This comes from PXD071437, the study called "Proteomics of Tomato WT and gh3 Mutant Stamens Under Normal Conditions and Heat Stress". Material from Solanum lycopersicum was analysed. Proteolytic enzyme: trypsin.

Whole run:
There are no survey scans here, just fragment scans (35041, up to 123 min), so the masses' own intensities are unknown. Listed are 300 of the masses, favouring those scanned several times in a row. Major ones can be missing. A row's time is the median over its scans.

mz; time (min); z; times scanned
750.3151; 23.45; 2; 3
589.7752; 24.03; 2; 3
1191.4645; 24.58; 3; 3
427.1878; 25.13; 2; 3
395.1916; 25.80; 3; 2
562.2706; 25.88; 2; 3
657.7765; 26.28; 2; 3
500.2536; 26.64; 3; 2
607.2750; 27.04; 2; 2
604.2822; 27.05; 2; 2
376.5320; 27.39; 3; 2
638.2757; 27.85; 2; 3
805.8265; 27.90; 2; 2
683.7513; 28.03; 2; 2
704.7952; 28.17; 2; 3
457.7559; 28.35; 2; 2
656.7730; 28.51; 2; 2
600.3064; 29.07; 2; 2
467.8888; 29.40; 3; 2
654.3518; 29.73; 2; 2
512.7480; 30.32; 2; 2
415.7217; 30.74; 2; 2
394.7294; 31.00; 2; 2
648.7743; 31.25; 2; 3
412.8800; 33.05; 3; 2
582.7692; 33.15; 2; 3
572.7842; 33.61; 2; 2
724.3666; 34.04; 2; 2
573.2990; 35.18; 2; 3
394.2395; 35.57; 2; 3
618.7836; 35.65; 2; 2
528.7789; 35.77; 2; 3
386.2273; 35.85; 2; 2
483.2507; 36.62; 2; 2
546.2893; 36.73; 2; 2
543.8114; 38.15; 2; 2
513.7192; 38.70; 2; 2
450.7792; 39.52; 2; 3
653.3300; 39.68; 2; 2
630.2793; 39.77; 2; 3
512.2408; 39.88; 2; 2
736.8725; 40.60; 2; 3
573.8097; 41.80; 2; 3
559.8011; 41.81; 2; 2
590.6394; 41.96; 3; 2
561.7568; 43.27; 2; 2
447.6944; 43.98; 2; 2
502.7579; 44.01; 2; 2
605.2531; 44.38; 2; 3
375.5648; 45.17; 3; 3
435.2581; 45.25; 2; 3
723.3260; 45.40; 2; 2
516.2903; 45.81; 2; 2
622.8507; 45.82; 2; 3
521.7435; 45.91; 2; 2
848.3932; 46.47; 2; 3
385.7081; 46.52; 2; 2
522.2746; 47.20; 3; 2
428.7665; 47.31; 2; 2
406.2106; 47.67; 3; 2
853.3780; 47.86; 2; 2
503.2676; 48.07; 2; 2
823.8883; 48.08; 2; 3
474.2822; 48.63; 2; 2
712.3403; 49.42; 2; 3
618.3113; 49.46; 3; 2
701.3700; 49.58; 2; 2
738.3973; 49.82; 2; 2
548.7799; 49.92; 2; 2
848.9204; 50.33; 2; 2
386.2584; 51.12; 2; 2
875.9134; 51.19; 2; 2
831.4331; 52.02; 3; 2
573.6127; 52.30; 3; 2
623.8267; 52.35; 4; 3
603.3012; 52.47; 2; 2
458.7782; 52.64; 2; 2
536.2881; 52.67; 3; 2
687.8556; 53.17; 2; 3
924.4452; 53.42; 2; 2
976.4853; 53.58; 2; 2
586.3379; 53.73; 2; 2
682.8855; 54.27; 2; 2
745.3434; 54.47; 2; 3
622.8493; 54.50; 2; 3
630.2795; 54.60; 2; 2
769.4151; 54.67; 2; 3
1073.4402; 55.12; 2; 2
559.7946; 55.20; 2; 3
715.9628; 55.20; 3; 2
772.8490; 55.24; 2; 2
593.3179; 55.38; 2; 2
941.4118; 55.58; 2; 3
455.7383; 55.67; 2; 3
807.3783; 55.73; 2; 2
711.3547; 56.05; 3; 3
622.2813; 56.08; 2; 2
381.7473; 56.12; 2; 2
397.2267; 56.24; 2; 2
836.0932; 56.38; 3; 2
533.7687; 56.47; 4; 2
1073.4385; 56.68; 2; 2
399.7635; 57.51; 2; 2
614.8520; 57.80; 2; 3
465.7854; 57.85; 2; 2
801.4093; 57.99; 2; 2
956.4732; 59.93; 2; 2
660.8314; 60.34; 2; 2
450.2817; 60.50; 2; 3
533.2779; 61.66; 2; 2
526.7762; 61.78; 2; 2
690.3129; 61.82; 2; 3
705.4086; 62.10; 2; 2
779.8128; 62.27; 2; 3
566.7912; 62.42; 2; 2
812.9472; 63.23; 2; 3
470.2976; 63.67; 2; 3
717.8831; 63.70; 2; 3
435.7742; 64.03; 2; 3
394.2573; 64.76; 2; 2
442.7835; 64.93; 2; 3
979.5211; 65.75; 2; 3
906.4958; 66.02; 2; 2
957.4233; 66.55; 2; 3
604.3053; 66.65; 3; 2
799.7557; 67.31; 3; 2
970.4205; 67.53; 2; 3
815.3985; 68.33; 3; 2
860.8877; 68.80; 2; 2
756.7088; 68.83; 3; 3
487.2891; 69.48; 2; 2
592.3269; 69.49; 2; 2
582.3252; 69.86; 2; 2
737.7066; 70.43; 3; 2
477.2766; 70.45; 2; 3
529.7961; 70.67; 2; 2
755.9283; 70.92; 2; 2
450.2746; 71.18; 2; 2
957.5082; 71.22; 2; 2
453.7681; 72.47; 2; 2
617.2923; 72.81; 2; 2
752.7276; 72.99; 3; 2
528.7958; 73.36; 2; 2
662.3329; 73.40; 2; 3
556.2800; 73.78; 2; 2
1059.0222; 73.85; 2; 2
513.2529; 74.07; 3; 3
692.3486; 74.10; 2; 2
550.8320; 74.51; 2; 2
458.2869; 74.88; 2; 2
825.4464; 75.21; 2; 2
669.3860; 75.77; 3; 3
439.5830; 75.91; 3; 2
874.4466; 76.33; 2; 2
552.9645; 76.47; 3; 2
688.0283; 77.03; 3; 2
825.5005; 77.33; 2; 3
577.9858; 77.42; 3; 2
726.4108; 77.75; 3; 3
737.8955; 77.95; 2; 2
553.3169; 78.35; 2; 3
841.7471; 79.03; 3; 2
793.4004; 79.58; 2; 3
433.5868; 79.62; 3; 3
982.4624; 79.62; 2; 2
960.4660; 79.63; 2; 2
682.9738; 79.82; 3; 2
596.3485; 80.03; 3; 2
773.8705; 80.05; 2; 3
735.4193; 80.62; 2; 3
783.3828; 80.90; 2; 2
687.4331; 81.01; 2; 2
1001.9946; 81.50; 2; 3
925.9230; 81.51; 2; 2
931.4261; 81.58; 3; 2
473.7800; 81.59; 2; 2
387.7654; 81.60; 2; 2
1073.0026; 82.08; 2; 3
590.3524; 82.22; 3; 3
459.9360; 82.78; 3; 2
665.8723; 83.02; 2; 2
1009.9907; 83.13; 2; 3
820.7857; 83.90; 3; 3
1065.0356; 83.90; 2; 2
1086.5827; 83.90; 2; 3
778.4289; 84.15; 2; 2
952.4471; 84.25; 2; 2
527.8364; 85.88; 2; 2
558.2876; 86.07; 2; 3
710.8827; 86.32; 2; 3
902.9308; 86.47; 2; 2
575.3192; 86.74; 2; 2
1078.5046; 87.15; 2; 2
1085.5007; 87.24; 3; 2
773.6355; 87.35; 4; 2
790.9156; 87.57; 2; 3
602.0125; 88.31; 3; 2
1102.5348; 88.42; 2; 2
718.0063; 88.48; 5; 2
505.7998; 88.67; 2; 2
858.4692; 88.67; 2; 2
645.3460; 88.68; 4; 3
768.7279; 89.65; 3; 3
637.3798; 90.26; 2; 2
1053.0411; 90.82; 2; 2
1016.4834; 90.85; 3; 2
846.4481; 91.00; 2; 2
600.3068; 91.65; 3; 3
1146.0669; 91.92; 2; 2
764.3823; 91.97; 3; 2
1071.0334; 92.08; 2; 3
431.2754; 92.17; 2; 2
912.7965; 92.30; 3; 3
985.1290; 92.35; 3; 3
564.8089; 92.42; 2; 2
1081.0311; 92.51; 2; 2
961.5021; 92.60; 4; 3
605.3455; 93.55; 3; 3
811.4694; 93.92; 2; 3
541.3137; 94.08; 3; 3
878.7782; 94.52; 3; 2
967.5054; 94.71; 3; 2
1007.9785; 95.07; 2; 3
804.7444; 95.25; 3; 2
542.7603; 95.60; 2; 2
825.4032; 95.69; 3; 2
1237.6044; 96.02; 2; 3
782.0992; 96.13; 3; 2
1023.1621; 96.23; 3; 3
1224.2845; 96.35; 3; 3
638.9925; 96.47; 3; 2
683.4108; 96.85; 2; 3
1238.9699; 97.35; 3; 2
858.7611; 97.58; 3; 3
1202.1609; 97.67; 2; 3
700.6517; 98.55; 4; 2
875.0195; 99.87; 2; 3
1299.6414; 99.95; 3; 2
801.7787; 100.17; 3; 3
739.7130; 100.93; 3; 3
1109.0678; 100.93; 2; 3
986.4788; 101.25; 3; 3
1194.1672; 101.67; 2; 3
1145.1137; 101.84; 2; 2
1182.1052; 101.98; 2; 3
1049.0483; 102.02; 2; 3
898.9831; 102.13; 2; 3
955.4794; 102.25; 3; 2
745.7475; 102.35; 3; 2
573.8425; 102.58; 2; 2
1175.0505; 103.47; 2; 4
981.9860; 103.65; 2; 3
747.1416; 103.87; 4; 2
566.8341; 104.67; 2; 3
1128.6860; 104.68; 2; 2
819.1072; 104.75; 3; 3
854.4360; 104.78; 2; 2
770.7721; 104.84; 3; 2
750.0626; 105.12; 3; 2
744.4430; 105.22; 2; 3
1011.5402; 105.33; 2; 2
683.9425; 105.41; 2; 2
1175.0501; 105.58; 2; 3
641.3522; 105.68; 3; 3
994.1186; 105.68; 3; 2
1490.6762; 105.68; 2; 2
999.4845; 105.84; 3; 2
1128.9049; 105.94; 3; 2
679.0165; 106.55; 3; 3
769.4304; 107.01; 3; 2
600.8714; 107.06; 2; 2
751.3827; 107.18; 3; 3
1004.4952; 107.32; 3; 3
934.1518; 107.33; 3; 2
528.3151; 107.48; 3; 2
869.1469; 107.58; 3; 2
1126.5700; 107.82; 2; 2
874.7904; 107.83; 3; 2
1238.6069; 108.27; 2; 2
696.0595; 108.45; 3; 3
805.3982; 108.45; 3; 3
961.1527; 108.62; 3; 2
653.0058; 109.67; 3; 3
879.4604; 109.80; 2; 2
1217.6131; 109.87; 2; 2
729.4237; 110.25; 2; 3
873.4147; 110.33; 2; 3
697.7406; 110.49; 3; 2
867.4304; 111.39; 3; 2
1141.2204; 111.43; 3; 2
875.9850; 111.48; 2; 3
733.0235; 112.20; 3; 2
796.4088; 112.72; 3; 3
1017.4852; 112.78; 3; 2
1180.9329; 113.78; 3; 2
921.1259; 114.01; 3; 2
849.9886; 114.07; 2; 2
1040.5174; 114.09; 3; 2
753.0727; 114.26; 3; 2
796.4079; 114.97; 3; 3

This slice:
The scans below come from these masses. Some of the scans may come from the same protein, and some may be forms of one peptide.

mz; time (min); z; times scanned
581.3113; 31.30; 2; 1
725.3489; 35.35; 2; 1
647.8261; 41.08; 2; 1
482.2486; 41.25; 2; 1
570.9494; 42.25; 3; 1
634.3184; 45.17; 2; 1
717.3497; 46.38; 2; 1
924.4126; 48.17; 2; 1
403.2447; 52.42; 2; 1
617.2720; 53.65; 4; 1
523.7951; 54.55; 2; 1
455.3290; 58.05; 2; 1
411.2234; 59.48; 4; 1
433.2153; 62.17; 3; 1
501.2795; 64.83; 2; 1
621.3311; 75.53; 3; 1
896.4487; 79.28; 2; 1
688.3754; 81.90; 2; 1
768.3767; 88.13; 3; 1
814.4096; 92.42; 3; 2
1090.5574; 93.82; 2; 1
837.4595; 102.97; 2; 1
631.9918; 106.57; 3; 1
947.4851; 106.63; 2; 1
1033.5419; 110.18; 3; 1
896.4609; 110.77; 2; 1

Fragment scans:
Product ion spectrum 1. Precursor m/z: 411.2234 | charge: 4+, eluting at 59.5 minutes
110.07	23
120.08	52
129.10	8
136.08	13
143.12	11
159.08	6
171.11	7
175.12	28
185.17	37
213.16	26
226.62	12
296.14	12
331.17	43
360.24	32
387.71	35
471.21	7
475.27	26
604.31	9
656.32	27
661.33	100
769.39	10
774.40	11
Putative IDs:
1. ASHVGFGLVLGEDGKR, 0.99
Protein: arginine--tRNA ligase (LOC101261392, A0A3Q7J2Z9)
Assignments:
110.07,imm H
120.08,imm F
143.12,int. GL-CO
159.08,b2
171.11,int. GL
175.12,y1
185.17,int. LV-CO
213.16,int. LV
296.14,b3
331.17,y6^2+
360.24,y3
387.71,y7^2+
475.27,y4
604.31,y5
656.32,b7
661.33,y6
769.39,b8
774.40,y7

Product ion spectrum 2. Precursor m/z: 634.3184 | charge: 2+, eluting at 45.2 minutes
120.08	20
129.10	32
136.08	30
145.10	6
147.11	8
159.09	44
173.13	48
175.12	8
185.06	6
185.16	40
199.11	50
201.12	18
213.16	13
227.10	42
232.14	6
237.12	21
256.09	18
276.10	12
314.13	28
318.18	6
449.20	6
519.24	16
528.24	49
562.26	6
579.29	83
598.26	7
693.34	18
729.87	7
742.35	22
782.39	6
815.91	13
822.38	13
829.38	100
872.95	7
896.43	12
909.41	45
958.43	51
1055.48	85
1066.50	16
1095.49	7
Putative IDs:
1. IVPESYPYGSR, 0.99
Protein: Glucose-6-phosphate 1-dehydrogenase (LOC101253589, A0A3Q7HAH2)
Assignments:
136.08,imm Y
175.12,y1
185.16,a2
199.11,int. PE-CO
213.16,b2
227.10,int. PE
314.13,int. PES
519.24,y9-H2O^2+
528.24,y9^2+
562.26,y5-NH3
579.29,y5
742.35,y6
829.38,y7
958.43,y8
1055.48,y9

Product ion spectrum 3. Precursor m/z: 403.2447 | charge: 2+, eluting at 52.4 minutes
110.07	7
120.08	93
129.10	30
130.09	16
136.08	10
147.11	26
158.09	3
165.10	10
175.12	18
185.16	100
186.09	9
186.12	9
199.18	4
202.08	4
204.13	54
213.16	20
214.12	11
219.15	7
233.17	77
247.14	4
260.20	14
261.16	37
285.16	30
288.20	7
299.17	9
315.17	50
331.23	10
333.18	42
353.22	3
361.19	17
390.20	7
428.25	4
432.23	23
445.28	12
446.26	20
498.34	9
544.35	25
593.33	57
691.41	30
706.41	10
Putative IDs:
1. VIFIEGK, 0.99
Protein: arginine--tRNA ligase (LOC101261392, A0A3Q7J2Z9)
Assignments:
120.08,imm F
129.10,y1-H2O
130.09,y1-NH3
147.11,y1
185.16,a2
186.12,y2-H2O
204.13,y2
213.16,b2
315.17,y3-H2O
333.18,y3
390.20,int. FIE
428.25,y4-H2O
446.26,y4
593.33,y5
706.41,y6
Likely co-fragmented peptide: IFVNAIK/2 at m/z 402.75, with y2 260.20, b2 261.16, y3 331.23, y4 445.28, y5 544.35, y6 691.41

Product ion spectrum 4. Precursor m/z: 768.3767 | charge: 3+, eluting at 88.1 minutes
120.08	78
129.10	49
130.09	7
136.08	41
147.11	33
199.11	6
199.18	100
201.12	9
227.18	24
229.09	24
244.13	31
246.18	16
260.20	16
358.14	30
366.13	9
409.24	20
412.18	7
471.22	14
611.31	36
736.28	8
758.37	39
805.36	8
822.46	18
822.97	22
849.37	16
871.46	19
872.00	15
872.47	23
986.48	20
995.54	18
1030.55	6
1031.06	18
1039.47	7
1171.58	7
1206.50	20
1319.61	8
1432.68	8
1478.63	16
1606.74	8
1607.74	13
Putative IDs:
1. LINNEIKDDDFDLFSDYVK, 0.99
Protein: Cytochrome P450 (CYP96A48, A0A3Q7ILR5)
Assignments:
120.08,imm F
129.10,y1-H2O
130.09,y1-NH3
136.08,imm Y
147.11,y1
199.18,a2
227.18,b2
229.09,int. NN
244.13,int. KD
246.18,y2
358.14,int. NNE
366.13,int. SDY
409.24,y3
471.22,int. INNE
611.31,y5
758.37,y6
871.46,y7
986.48,y8
1478.63,y12
1606.74,y13
1607.74,y13 iso1

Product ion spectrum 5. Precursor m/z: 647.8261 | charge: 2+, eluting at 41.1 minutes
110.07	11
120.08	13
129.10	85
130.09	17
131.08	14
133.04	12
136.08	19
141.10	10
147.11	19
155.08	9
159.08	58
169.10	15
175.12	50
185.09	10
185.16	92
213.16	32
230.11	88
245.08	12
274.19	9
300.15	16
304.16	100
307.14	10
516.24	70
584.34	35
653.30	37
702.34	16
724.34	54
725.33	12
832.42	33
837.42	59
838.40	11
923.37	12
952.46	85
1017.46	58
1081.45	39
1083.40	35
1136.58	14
Putative IDs:
1. SAAIDLAHPDER, 0.99
Protein: arginine--tRNA ligase (LOC101261392, A0A3Q7J2Z9)
Assignments:
110.07,imm H
131.08,a2
159.08,b2
175.12,y1
230.11,b3
245.08,int. DE
300.15,int. AID
304.16,y2
516.24,y4
653.30,y5
724.34,y6
837.42,y7
952.46,y8
1136.58,y10

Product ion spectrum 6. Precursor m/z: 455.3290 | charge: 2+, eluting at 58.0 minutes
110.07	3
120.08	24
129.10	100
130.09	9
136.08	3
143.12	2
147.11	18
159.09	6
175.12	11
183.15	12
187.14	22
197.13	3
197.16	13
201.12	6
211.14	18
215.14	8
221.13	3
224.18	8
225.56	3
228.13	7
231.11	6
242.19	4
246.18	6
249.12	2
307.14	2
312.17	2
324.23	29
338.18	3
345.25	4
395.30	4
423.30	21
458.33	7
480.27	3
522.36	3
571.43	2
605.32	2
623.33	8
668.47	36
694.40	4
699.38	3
Putative IDs:
1. KIPLIVVK, 0.99
Protein: arginine--tRNA ligase (LOC101261392, A0A3Q7J2Z9)
Assignments:
129.10,y1-H2O
130.09,y1-NH3
147.11,y1
224.18,b2-H2O
242.19,b2
246.18,y2
324.23,b6-NH3^2+
345.25,y3
423.30,int. PLIV
458.33,y4
522.36,int. PLIVV
571.43,y5
668.47,y6

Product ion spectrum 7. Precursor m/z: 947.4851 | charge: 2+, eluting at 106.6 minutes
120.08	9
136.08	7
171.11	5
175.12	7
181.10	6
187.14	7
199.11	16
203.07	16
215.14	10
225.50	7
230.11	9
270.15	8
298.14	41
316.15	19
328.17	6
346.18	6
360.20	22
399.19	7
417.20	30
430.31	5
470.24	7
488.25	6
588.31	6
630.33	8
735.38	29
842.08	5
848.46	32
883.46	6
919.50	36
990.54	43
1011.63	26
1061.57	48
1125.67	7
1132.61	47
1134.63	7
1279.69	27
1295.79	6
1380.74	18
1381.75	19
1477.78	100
Putative IDs:
1. DSLTPTFAAAALFIDNAR, 0.99
Protein: Glucose-6-phosphate 1-dehydrogenase (LOC101253589, A0A3Q7HAH2)
Assignments:
120.08,imm F
171.11,int. TP-CO
175.12,y1
181.10,int. TP-H2O
187.14,int. LT-CO
199.11,int. TP
203.07,b2
215.14,int. LT
298.14,b3-H2O
316.15,b3
328.17,int. PTF-H2O
346.18,int. PTF
360.20,y3
399.19,b4-H2O
417.20,b4
488.25,int. PTFAA
588.31,y5
735.38,y6
848.46,y7
919.50,y8
990.54,y9
1061.57,y10
1132.61,y11
1279.69,y12
1380.74,y13
1381.75,y13 iso1
1477.78,y14

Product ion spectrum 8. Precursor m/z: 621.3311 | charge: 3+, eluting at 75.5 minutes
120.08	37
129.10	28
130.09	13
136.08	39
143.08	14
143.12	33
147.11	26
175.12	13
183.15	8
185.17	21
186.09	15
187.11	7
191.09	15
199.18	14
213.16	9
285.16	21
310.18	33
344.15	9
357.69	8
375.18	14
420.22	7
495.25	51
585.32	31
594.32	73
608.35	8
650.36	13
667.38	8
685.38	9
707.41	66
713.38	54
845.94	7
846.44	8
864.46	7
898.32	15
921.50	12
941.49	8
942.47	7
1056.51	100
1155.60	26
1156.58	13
Putative IDs:
1. SMRPLQLDDVIVGQYK, 0.99
Protein: Glucose-6-phosphate 1-dehydrogenase (LOC101253589, A0A3Q7HAH2)
Assignments:
129.10,y1-H2O
130.09,y1-NH3
136.08,imm Y
147.11,y1
185.17,int. VI-CO
186.09,int. GQ
191.09,a2
213.16,int. VI
285.16,int. VGQ
310.18,y2
344.15,int. LDD
375.18,b3
420.22,y3-H2O
495.25,y4
585.32,b5
594.32,y5
685.38,a6
707.41,y6
713.38,b6
921.50,y8
941.49,b8
1056.51,b9

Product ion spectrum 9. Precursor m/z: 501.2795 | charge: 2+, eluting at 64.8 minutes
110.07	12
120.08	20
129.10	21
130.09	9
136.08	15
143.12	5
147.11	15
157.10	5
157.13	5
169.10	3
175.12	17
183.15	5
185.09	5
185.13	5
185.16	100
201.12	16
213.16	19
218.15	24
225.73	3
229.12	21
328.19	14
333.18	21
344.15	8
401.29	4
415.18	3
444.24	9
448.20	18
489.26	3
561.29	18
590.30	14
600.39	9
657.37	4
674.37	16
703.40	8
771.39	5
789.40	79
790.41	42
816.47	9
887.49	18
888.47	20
Putative IDs:
1. LVDLLDDAK, 0.99
Protein: arginine--tRNA ligase (LOC101261392, A0A3Q7J2Z9)
Assignments:
129.10,y1-H2O
130.09,y1-NH3
147.11,y1
185.16,a2
201.12,y2-NH3
213.16,b2
218.15,y2
229.12,int. DL
328.19,b3
333.18,y3
344.15,int. LDD
415.18,int. LDDA
448.20,y4
561.29,y5
674.37,y6
771.39,y7-H2O
789.40,y7
888.47,y8

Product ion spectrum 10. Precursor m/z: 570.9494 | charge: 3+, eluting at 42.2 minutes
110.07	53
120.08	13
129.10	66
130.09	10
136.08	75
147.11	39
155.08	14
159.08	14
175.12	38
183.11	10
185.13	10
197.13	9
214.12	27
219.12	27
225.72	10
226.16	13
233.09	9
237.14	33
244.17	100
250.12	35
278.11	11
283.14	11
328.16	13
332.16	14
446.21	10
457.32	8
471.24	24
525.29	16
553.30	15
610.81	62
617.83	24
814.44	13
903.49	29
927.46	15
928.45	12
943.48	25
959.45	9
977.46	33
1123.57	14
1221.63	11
Putative IDs:
1. GGVNYPGYTDDKTVPK, 0.90
Protein: Glucose-6-phosphate 1-dehydrogenase (LOC101253589, A0A3Q7HAH2)
Assignments:
129.10,y1-H2O
130.09,y1-NH3
136.08,imm Y
147.11,y1
214.12,b3
226.16,y2-H2O
244.17,y2
328.16,b4
610.81,y11^2+
903.49,y8
1123.57,y10

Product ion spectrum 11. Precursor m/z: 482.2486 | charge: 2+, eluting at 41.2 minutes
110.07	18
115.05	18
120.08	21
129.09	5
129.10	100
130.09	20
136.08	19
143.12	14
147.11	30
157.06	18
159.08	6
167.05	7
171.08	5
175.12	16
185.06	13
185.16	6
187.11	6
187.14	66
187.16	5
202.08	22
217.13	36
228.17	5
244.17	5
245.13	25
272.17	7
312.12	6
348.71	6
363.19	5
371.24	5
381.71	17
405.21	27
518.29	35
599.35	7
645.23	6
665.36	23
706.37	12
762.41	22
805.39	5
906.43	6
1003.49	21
Putative IDs:
1. SNPFLGSNK, 0.99
Protein: Large ribosomal subunit protein uL5m (rpl5, A0A290WL59)
Assignments:
120.08,imm F
129.10,y1-H2O
130.09,y1-NH3
147.11,y1
185.06,b2-NH3
202.08,b2
381.71,y7^2+
405.21,y4
518.29,y5
665.36,y6
762.41,y7

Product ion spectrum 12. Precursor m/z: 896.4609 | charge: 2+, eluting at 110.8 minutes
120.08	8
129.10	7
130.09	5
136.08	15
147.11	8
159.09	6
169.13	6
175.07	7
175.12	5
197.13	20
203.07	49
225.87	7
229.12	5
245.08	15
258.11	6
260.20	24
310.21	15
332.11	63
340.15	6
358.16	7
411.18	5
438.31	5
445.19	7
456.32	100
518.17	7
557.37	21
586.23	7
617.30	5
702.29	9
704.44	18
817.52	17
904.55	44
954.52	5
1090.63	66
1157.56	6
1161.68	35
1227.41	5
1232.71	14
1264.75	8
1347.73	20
Putative IDs:
1. SDELDAAWSLFTPVLK, 0.99
Protein: Glucose-6-phosphate 1-dehydrogenase (LOC101253589, A0A3Q7HAH2)
Assignments:
120.08,imm F
129.10,y1-H2O
130.09,y1-NH3
147.11,y1
159.09,imm W
169.13,int. PV-CO
175.07,a2
197.13,int. PV
203.07,b2
229.12,int. LD
245.08,int. DE
258.11,int. DAA
260.20,y2
310.21,int. PVL
332.11,b3
340.15,int. DEL-H2O
358.16,int. DEL
438.31,y4-H2O
445.19,b4
456.32,y4
557.37,y5
702.29,b7
704.44,y6
817.52,y7
904.55,y8
1090.63,y9
1161.68,y10
1232.71,y11
1347.73,y12

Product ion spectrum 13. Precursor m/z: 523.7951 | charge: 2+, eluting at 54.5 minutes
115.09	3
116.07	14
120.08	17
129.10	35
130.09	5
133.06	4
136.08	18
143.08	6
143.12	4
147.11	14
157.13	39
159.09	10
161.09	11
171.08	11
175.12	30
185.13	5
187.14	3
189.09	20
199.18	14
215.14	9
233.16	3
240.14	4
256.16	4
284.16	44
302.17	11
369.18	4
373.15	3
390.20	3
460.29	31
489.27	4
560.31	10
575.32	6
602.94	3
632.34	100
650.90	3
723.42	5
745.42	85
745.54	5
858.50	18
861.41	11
Putative IDs:
1. STIIGDTLAR, 0.99
Protein: arginine--tRNA ligase (LOC101261392, A0A3Q7J2Z9)
Assignments:
161.09,a2
171.08,b2-H2O
175.12,y1
187.14,int. TI-CO
189.09,b2
215.14,int. TI
284.16,b3-H2O
302.17,b3
460.29,y4
575.32,y5
632.34,y6
745.42,y7
858.50,y8
Likely co-fragmented peptide: ALDWAVNEK/2 at m/z 523.27, with y1 147.11, b2 185.13, y3 390.20, y4 489.27, y5 560.31, y7 861.41

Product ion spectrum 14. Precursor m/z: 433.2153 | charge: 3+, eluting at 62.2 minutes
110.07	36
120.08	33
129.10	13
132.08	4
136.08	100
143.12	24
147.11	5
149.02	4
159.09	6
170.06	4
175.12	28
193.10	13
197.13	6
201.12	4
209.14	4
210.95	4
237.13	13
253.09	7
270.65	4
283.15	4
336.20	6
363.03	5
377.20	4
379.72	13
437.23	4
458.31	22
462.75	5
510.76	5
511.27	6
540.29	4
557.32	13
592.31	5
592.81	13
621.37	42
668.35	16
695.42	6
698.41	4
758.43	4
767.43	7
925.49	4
Putative IDs:
1. GGYFDHYGIIR, 0.99
Protein: Glucose-6-phosphate 1-dehydrogenase (LOC101253589, A0A3Q7HAH2)
Assignments:
110.07,imm H
120.08,imm F
136.08,imm Y
175.12,y1
253.09,int. DH
379.72,y6^2+
437.23,y7^2+
458.31,y4
510.76,y8^2+
592.31,y9^2+
621.37,y5
758.43,y6

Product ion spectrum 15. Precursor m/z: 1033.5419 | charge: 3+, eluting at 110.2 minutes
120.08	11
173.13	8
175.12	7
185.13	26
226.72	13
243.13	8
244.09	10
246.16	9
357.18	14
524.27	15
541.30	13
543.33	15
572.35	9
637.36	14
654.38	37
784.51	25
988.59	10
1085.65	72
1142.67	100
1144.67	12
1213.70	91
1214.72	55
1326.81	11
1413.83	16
Putative IDs:
1. AIIENLPASEMIENC[Carbamidomethyl]SIAGPGFVNIVLAR, 0.90
Protein: arginine--tRNA ligase (LOC101261392, A0A3Q7J2Z9)
Assignments:
120.08,imm F
175.12,y1
185.13,b2
243.13,int. IE
244.09,int. EN
246.16,y2
357.18,int. IEN
524.27,b5-NH3
541.30,b5
543.33,y10^2+
637.36,b6-NH3
654.38,b6
784.51,y7
988.59,y9
1085.65,y10
1142.67,y11
1213.70,y12
1413.83,y14

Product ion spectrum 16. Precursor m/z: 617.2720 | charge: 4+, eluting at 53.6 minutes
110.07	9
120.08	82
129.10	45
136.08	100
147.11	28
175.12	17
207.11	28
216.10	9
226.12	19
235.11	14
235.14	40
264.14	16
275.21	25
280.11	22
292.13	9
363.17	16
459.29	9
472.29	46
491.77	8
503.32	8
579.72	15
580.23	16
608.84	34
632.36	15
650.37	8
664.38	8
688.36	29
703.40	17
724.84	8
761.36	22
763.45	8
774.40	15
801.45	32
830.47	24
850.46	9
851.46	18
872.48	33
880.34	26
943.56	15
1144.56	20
Putative IDs:
1. C[Carbamidomethyl]FYHSGQYDSQENFAELDKK, 0.90
Protein: Glucose-6-phosphate 1-dehydrogenase (LOC101253589, A0A3Q7HAH2)
Assignments:
110.07,imm H
120.08,imm F
129.10,y1-H2O
136.08,imm Y
147.11,y1
275.21,y2
280.11,a2
503.32,y4
579.72,b9^2+
580.23,b9^2+ iso1
632.36,y5
703.40,y6
850.46,y7
880.34,b7

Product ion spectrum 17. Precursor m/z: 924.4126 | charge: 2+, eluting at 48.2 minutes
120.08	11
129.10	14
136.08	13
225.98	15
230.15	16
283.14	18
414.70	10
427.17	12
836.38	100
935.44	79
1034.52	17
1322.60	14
Putative IDs:
1. FYTNC[Carbamidomethyl]QVVGSAEETSR, 0.90
Protein: arginine--tRNA ligase (LOC101261392, A0A3Q7J2Z9)
Assignments:
120.08,imm F
136.08,imm Y
283.14,a2
836.38,y8
935.44,y9
1034.52,y10
1322.60,y12

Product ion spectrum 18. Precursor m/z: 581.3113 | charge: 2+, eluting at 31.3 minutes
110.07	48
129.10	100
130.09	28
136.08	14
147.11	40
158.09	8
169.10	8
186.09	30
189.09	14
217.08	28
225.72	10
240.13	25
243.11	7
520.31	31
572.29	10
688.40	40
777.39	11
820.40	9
Putative IDs:
1. SEEKPAPYLK, 0.90
Protein: Co-chaperone protein p23 (LOC101260189, A0A3Q7ILJ9)
Assignments:
129.10,y1-H2O
130.09,y1-NH3
136.08,imm Y
147.11,y1
169.10,int. PA
189.09,a2
217.08,b2
520.31,y4
572.29,precursor-H2O^2+
688.40,y6

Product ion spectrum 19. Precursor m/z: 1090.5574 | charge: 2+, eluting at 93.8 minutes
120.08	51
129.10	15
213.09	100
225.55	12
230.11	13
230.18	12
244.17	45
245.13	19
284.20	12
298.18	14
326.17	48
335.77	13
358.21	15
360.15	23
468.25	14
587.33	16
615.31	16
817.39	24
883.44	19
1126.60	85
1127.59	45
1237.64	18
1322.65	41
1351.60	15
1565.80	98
Putative IDs:
1. AAFPDIPDVQPLVAIC[Carbamidomethyl]NDPK, 0.60
2. something else, 0.40
Protein: arginine--tRNA ligase (LOC101261392, A0A3Q7J2Z9), if the peptide is right
Assignments:
120.08,imm F
129.10,y1-H2O
213.09,int. PD
244.17,y2
245.13,int. FP
284.20,int. LVA
326.17,int. PDI
360.15,int. FPD
615.31,b6
817.39,y7
1126.60,y10
1237.64,y11-NH3
1565.80,y14

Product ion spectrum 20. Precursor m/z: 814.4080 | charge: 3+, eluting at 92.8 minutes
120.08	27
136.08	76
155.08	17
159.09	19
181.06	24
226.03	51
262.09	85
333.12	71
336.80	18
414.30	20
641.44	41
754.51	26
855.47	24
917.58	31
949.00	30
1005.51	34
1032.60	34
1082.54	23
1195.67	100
Putative IDs: unknown

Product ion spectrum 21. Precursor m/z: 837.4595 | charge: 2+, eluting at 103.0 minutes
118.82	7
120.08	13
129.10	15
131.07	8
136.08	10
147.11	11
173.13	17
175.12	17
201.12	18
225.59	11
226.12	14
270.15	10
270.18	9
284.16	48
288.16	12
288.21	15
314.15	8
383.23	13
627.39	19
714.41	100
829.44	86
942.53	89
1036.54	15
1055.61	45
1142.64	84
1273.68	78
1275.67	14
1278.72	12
Putative IDs:
1. ISTVMSLLDSPLEIR, 0.99
Protein: Large ribosomal subunit protein uL5m (rpl5, A0A290WL59)
Assignments:
173.13,a2
175.12,y1
201.12,b2
270.15,int. STV-H2O
284.16,b3-H2O
288.16,int. STV
288.21,y2
383.23,b4-H2O
627.39,y5
714.41,y6
829.44,y7
942.53,y8
1055.61,y9
1142.64,y10
1273.68,y11

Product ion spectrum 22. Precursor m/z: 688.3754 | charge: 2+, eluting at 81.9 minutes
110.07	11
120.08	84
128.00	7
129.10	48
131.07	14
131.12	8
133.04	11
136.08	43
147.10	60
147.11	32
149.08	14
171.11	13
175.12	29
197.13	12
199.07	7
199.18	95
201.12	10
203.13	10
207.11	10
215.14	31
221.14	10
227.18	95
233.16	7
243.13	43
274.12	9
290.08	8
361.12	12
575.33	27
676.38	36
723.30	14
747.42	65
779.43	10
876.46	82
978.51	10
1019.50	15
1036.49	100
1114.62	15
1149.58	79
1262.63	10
Putative IDs:
1. LLLC[Carbamidomethyl]EATAVVMR, 0.99
Protein: arginine--tRNA ligase (LOC101261392, A0A3Q7J2Z9)
Assignments:
133.04,imm C(cam)
171.11,int. AV
175.12,y1
199.18,a2
227.18,b2
274.12,int. LC[Carbamidomethyl]
290.08,int. C[Carbamidomethyl]E
361.12,int. C[Carbamidomethyl]EA
676.38,y6
747.42,y7
876.46,y8
1036.49,y9
1149.58,y10

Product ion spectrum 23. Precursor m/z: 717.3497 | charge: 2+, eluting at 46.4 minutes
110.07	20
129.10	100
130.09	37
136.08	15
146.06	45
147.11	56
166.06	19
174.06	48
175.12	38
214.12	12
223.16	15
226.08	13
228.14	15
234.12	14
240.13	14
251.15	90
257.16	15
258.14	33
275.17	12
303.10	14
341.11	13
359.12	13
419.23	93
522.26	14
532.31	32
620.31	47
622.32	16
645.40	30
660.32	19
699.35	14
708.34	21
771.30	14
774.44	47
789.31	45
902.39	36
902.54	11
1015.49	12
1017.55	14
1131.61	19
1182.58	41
Putative IDs:
1. [Acetyl]-MENDKEIIGSQK, 0.99
Protein: arginine--tRNA ligase (LOC101261392, A0A3Q7J2Z9)
Assignments:
129.10,y1-H2O
130.09,y1-NH3
146.06,a1
147.11,y1
174.06,b1
257.16,y2-H2O
258.14,y2-NH3
275.17,y2
303.10,b2
341.11,int. END-H2O
359.12,int. END
419.23,y4
532.31,y5
708.34,precursor-H2O^2+
771.30,b6-H2O
774.44,y7
789.31,b6
902.39,b7
1015.49,b8
1017.55,y9
1131.61,y10

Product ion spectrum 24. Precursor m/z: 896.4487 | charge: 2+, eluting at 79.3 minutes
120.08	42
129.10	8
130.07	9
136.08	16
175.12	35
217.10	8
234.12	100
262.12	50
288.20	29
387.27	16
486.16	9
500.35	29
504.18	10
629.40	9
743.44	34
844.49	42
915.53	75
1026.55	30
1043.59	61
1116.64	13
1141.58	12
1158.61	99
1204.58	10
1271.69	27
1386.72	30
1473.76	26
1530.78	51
Putative IDs:
1. NFGSDLDQATNELVIR, 0.99
Protein: Glucose-6-phosphate 1-dehydrogenase (LOC101253589, A0A3Q7HAH2)
Assignments:
120.08,imm F
175.12,y1
234.12,a2
262.12,b2
288.20,y2
387.27,y3
500.35,y4
504.18,b5-NH3
629.40,y5
743.44,y6
844.49,y7
915.53,y8
1026.55,y9-NH3
1043.59,y9
1141.58,y10-NH3
1158.61,y10
1271.69,y11
1386.72,y12
1473.76,y13
1530.78,y14

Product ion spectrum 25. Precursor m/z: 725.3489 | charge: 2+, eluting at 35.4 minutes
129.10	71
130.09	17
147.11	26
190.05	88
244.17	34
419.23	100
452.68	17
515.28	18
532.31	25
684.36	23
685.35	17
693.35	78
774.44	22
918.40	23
Against scan 23, this peptide measures about 16.00 Da heavier. The peaks in common include scan 23's y1, y4, y5 and y7. Moved by the same mass: scan 23's b1 to 190.05, b7 to 918.40.
Putative IDs:
1. [Acetyl]-M[Oxidation]ENDKEIIGSQK, 0.90
Protein: arginine--tRNA ligase (LOC101261392, A0A3Q7J2Z9)
Assignments:
129.10,y1-H2O
130.09,y1-NH3
147.11,y1
190.05,b1
419.23,y4
515.28,y5-NH3
532.31,y5
693.35,precursor-CH4SO^2+
774.44,y7
918.40,b7

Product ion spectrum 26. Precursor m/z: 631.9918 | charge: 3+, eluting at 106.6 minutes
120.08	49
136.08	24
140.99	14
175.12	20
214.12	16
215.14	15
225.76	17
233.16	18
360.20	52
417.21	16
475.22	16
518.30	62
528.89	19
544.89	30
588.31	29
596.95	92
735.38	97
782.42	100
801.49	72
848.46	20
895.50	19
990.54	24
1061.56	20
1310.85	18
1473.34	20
Same neutral mass as scan 7, at another charge and at about the same time. Recurring here: scan 7's y1, y3, y5, y6, y7, y9 and y10.
Putative IDs:
1. DSLTPTFAAAALFIDNAR, 0.90
Protein: Glucose-6-phosphate 1-dehydrogenase (LOC101253589, A0A3Q7HAH2)
Assignments:
120.08,imm F
175.12,y1
214.12,int. AAA
360.20,y3
417.21,int. PTFA
475.22,y4
588.31,y5
735.38,y6
848.46,y7
990.54,y9
1061.56,y10

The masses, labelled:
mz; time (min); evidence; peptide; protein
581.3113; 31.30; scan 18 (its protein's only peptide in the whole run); SEEKPAPYLK; Co-chaperone protein p23 (A0A3Q7ILJ9) (rests on one peptide)
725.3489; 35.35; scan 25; [Acetyl]-M[Oxidation]ENDKEIIGSQK; arginine--tRNA ligase (A0A3Q7J2Z9)
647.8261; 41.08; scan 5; SAAIDLAHPDER; arginine--tRNA ligase (A0A3Q7J2Z9)
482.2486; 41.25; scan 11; SNPFLGSNK; rpl5
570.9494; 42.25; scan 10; GGVNYPGYTDDKTVPK; Glucose-6-phosphate 1-dehydrogenase (A0A3Q7HAH2)
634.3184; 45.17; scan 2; IVPESYPYGSR; Glucose-6-phosphate 1-dehydrogenase (A0A3Q7HAH2)
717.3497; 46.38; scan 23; [Acetyl]-MENDKEIIGSQK; arginine--tRNA ligase (A0A3Q7J2Z9)
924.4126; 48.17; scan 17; FYTNC[Carbamidomethyl]QVVGSAEETSR; arginine--tRNA ligase (A0A3Q7J2Z9)
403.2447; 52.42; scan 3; VIFIEGK; arginine--tRNA ligase (A0A3Q7J2Z9)
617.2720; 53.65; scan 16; C[Carbamidomethyl]FYHSGQYDSQENFAELDKK; Glucose-6-phosphate 1-dehydrogenase (A0A3Q7HAH2)
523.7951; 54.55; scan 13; STIIGDTLAR; arginine--tRNA ligase (A0A3Q7J2Z9)
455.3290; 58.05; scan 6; KIPLIVVK; arginine--tRNA ligase (A0A3Q7J2Z9)
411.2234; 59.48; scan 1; ASHVGFGLVLGEDGKR; arginine--tRNA ligase (A0A3Q7J2Z9)
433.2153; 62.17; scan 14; GGYFDHYGIIR; Glucose-6-phosphate 1-dehydrogenase (A0A3Q7HAH2)
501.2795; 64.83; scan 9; LVDLLDDAK; arginine--tRNA ligase (A0A3Q7J2Z9)
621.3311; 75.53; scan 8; SMRPLQLDDVIVGQYK; Glucose-6-phosphate 1-dehydrogenase (A0A3Q7HAH2)
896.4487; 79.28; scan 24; NFGSDLDQATNELVIR; Glucose-6-phosphate 1-dehydrogenase (A0A3Q7HAH2)
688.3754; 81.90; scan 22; LLLC[Carbamidomethyl]EATAVVMR; arginine--tRNA ligase (A0A3Q7J2Z9)
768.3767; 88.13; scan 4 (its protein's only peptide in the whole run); LINNEIKDDDFDLFSDYVK; CYP96A48 (rests on one peptide)
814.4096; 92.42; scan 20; unlabelled; -
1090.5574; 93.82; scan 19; AAFPDIPDVQPLVAIC[Carbamidomethyl]NDPK (uncertain); arginine--tRNA ligase (A0A3Q7J2Z9), if the peptide is right
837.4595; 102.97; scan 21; ISTVMSLLDSPLEIR; rpl5
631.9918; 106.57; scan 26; DSLTPTFAAAALFIDNAR; Glucose-6-phosphate 1-dehydrogenase (A0A3Q7HAH2)
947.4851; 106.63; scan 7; DSLTPTFAAAALFIDNAR; Glucose-6-phosphate 1-dehydrogenase (A0A3Q7HAH2)
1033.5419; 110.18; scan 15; AIIENLPASEMIENC[Carbamidomethyl]SIAGPGFVNIVLAR; arginine--tRNA ligase (A0A3Q7J2Z9)
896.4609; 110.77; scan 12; SDELDAAWSLFTPVLK; Glucose-6-phosphate 1-dehydrogenase (A0A3Q7HAH2)

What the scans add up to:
- Scans 1, 3, 5, 6, 9, 13, 15, 17, 22, 23 and 25: 10 peptides of arginine--tRNA ligase (LOC101261392, A0A3Q7J2Z9). These scans cover residues 1-12, 76-104, 151-160, 301-315, 377-392, 403-411, 499-510 and 549-576 of its 590 residues. Scan 19 may belong here too.
- Scans 2, 7, 8, 10, 12, 14, 16, 24 and 26: 8 peptides of Glucose-6-phosphate 1-dehydrogenase (LOC101253589, A0A3Q7HAH2). These scans cover residues 177-196, 319-329, 366-381, 386-419, 455-470, 531-546 and 553-563 of its 583 residues.
- Scans 11 and 21: 2 peptides of Large ribosomal subunit protein uL5m (rpl5, A0A290WL59). These scans cover residues 71-79 and 106-120 of its 182 residues.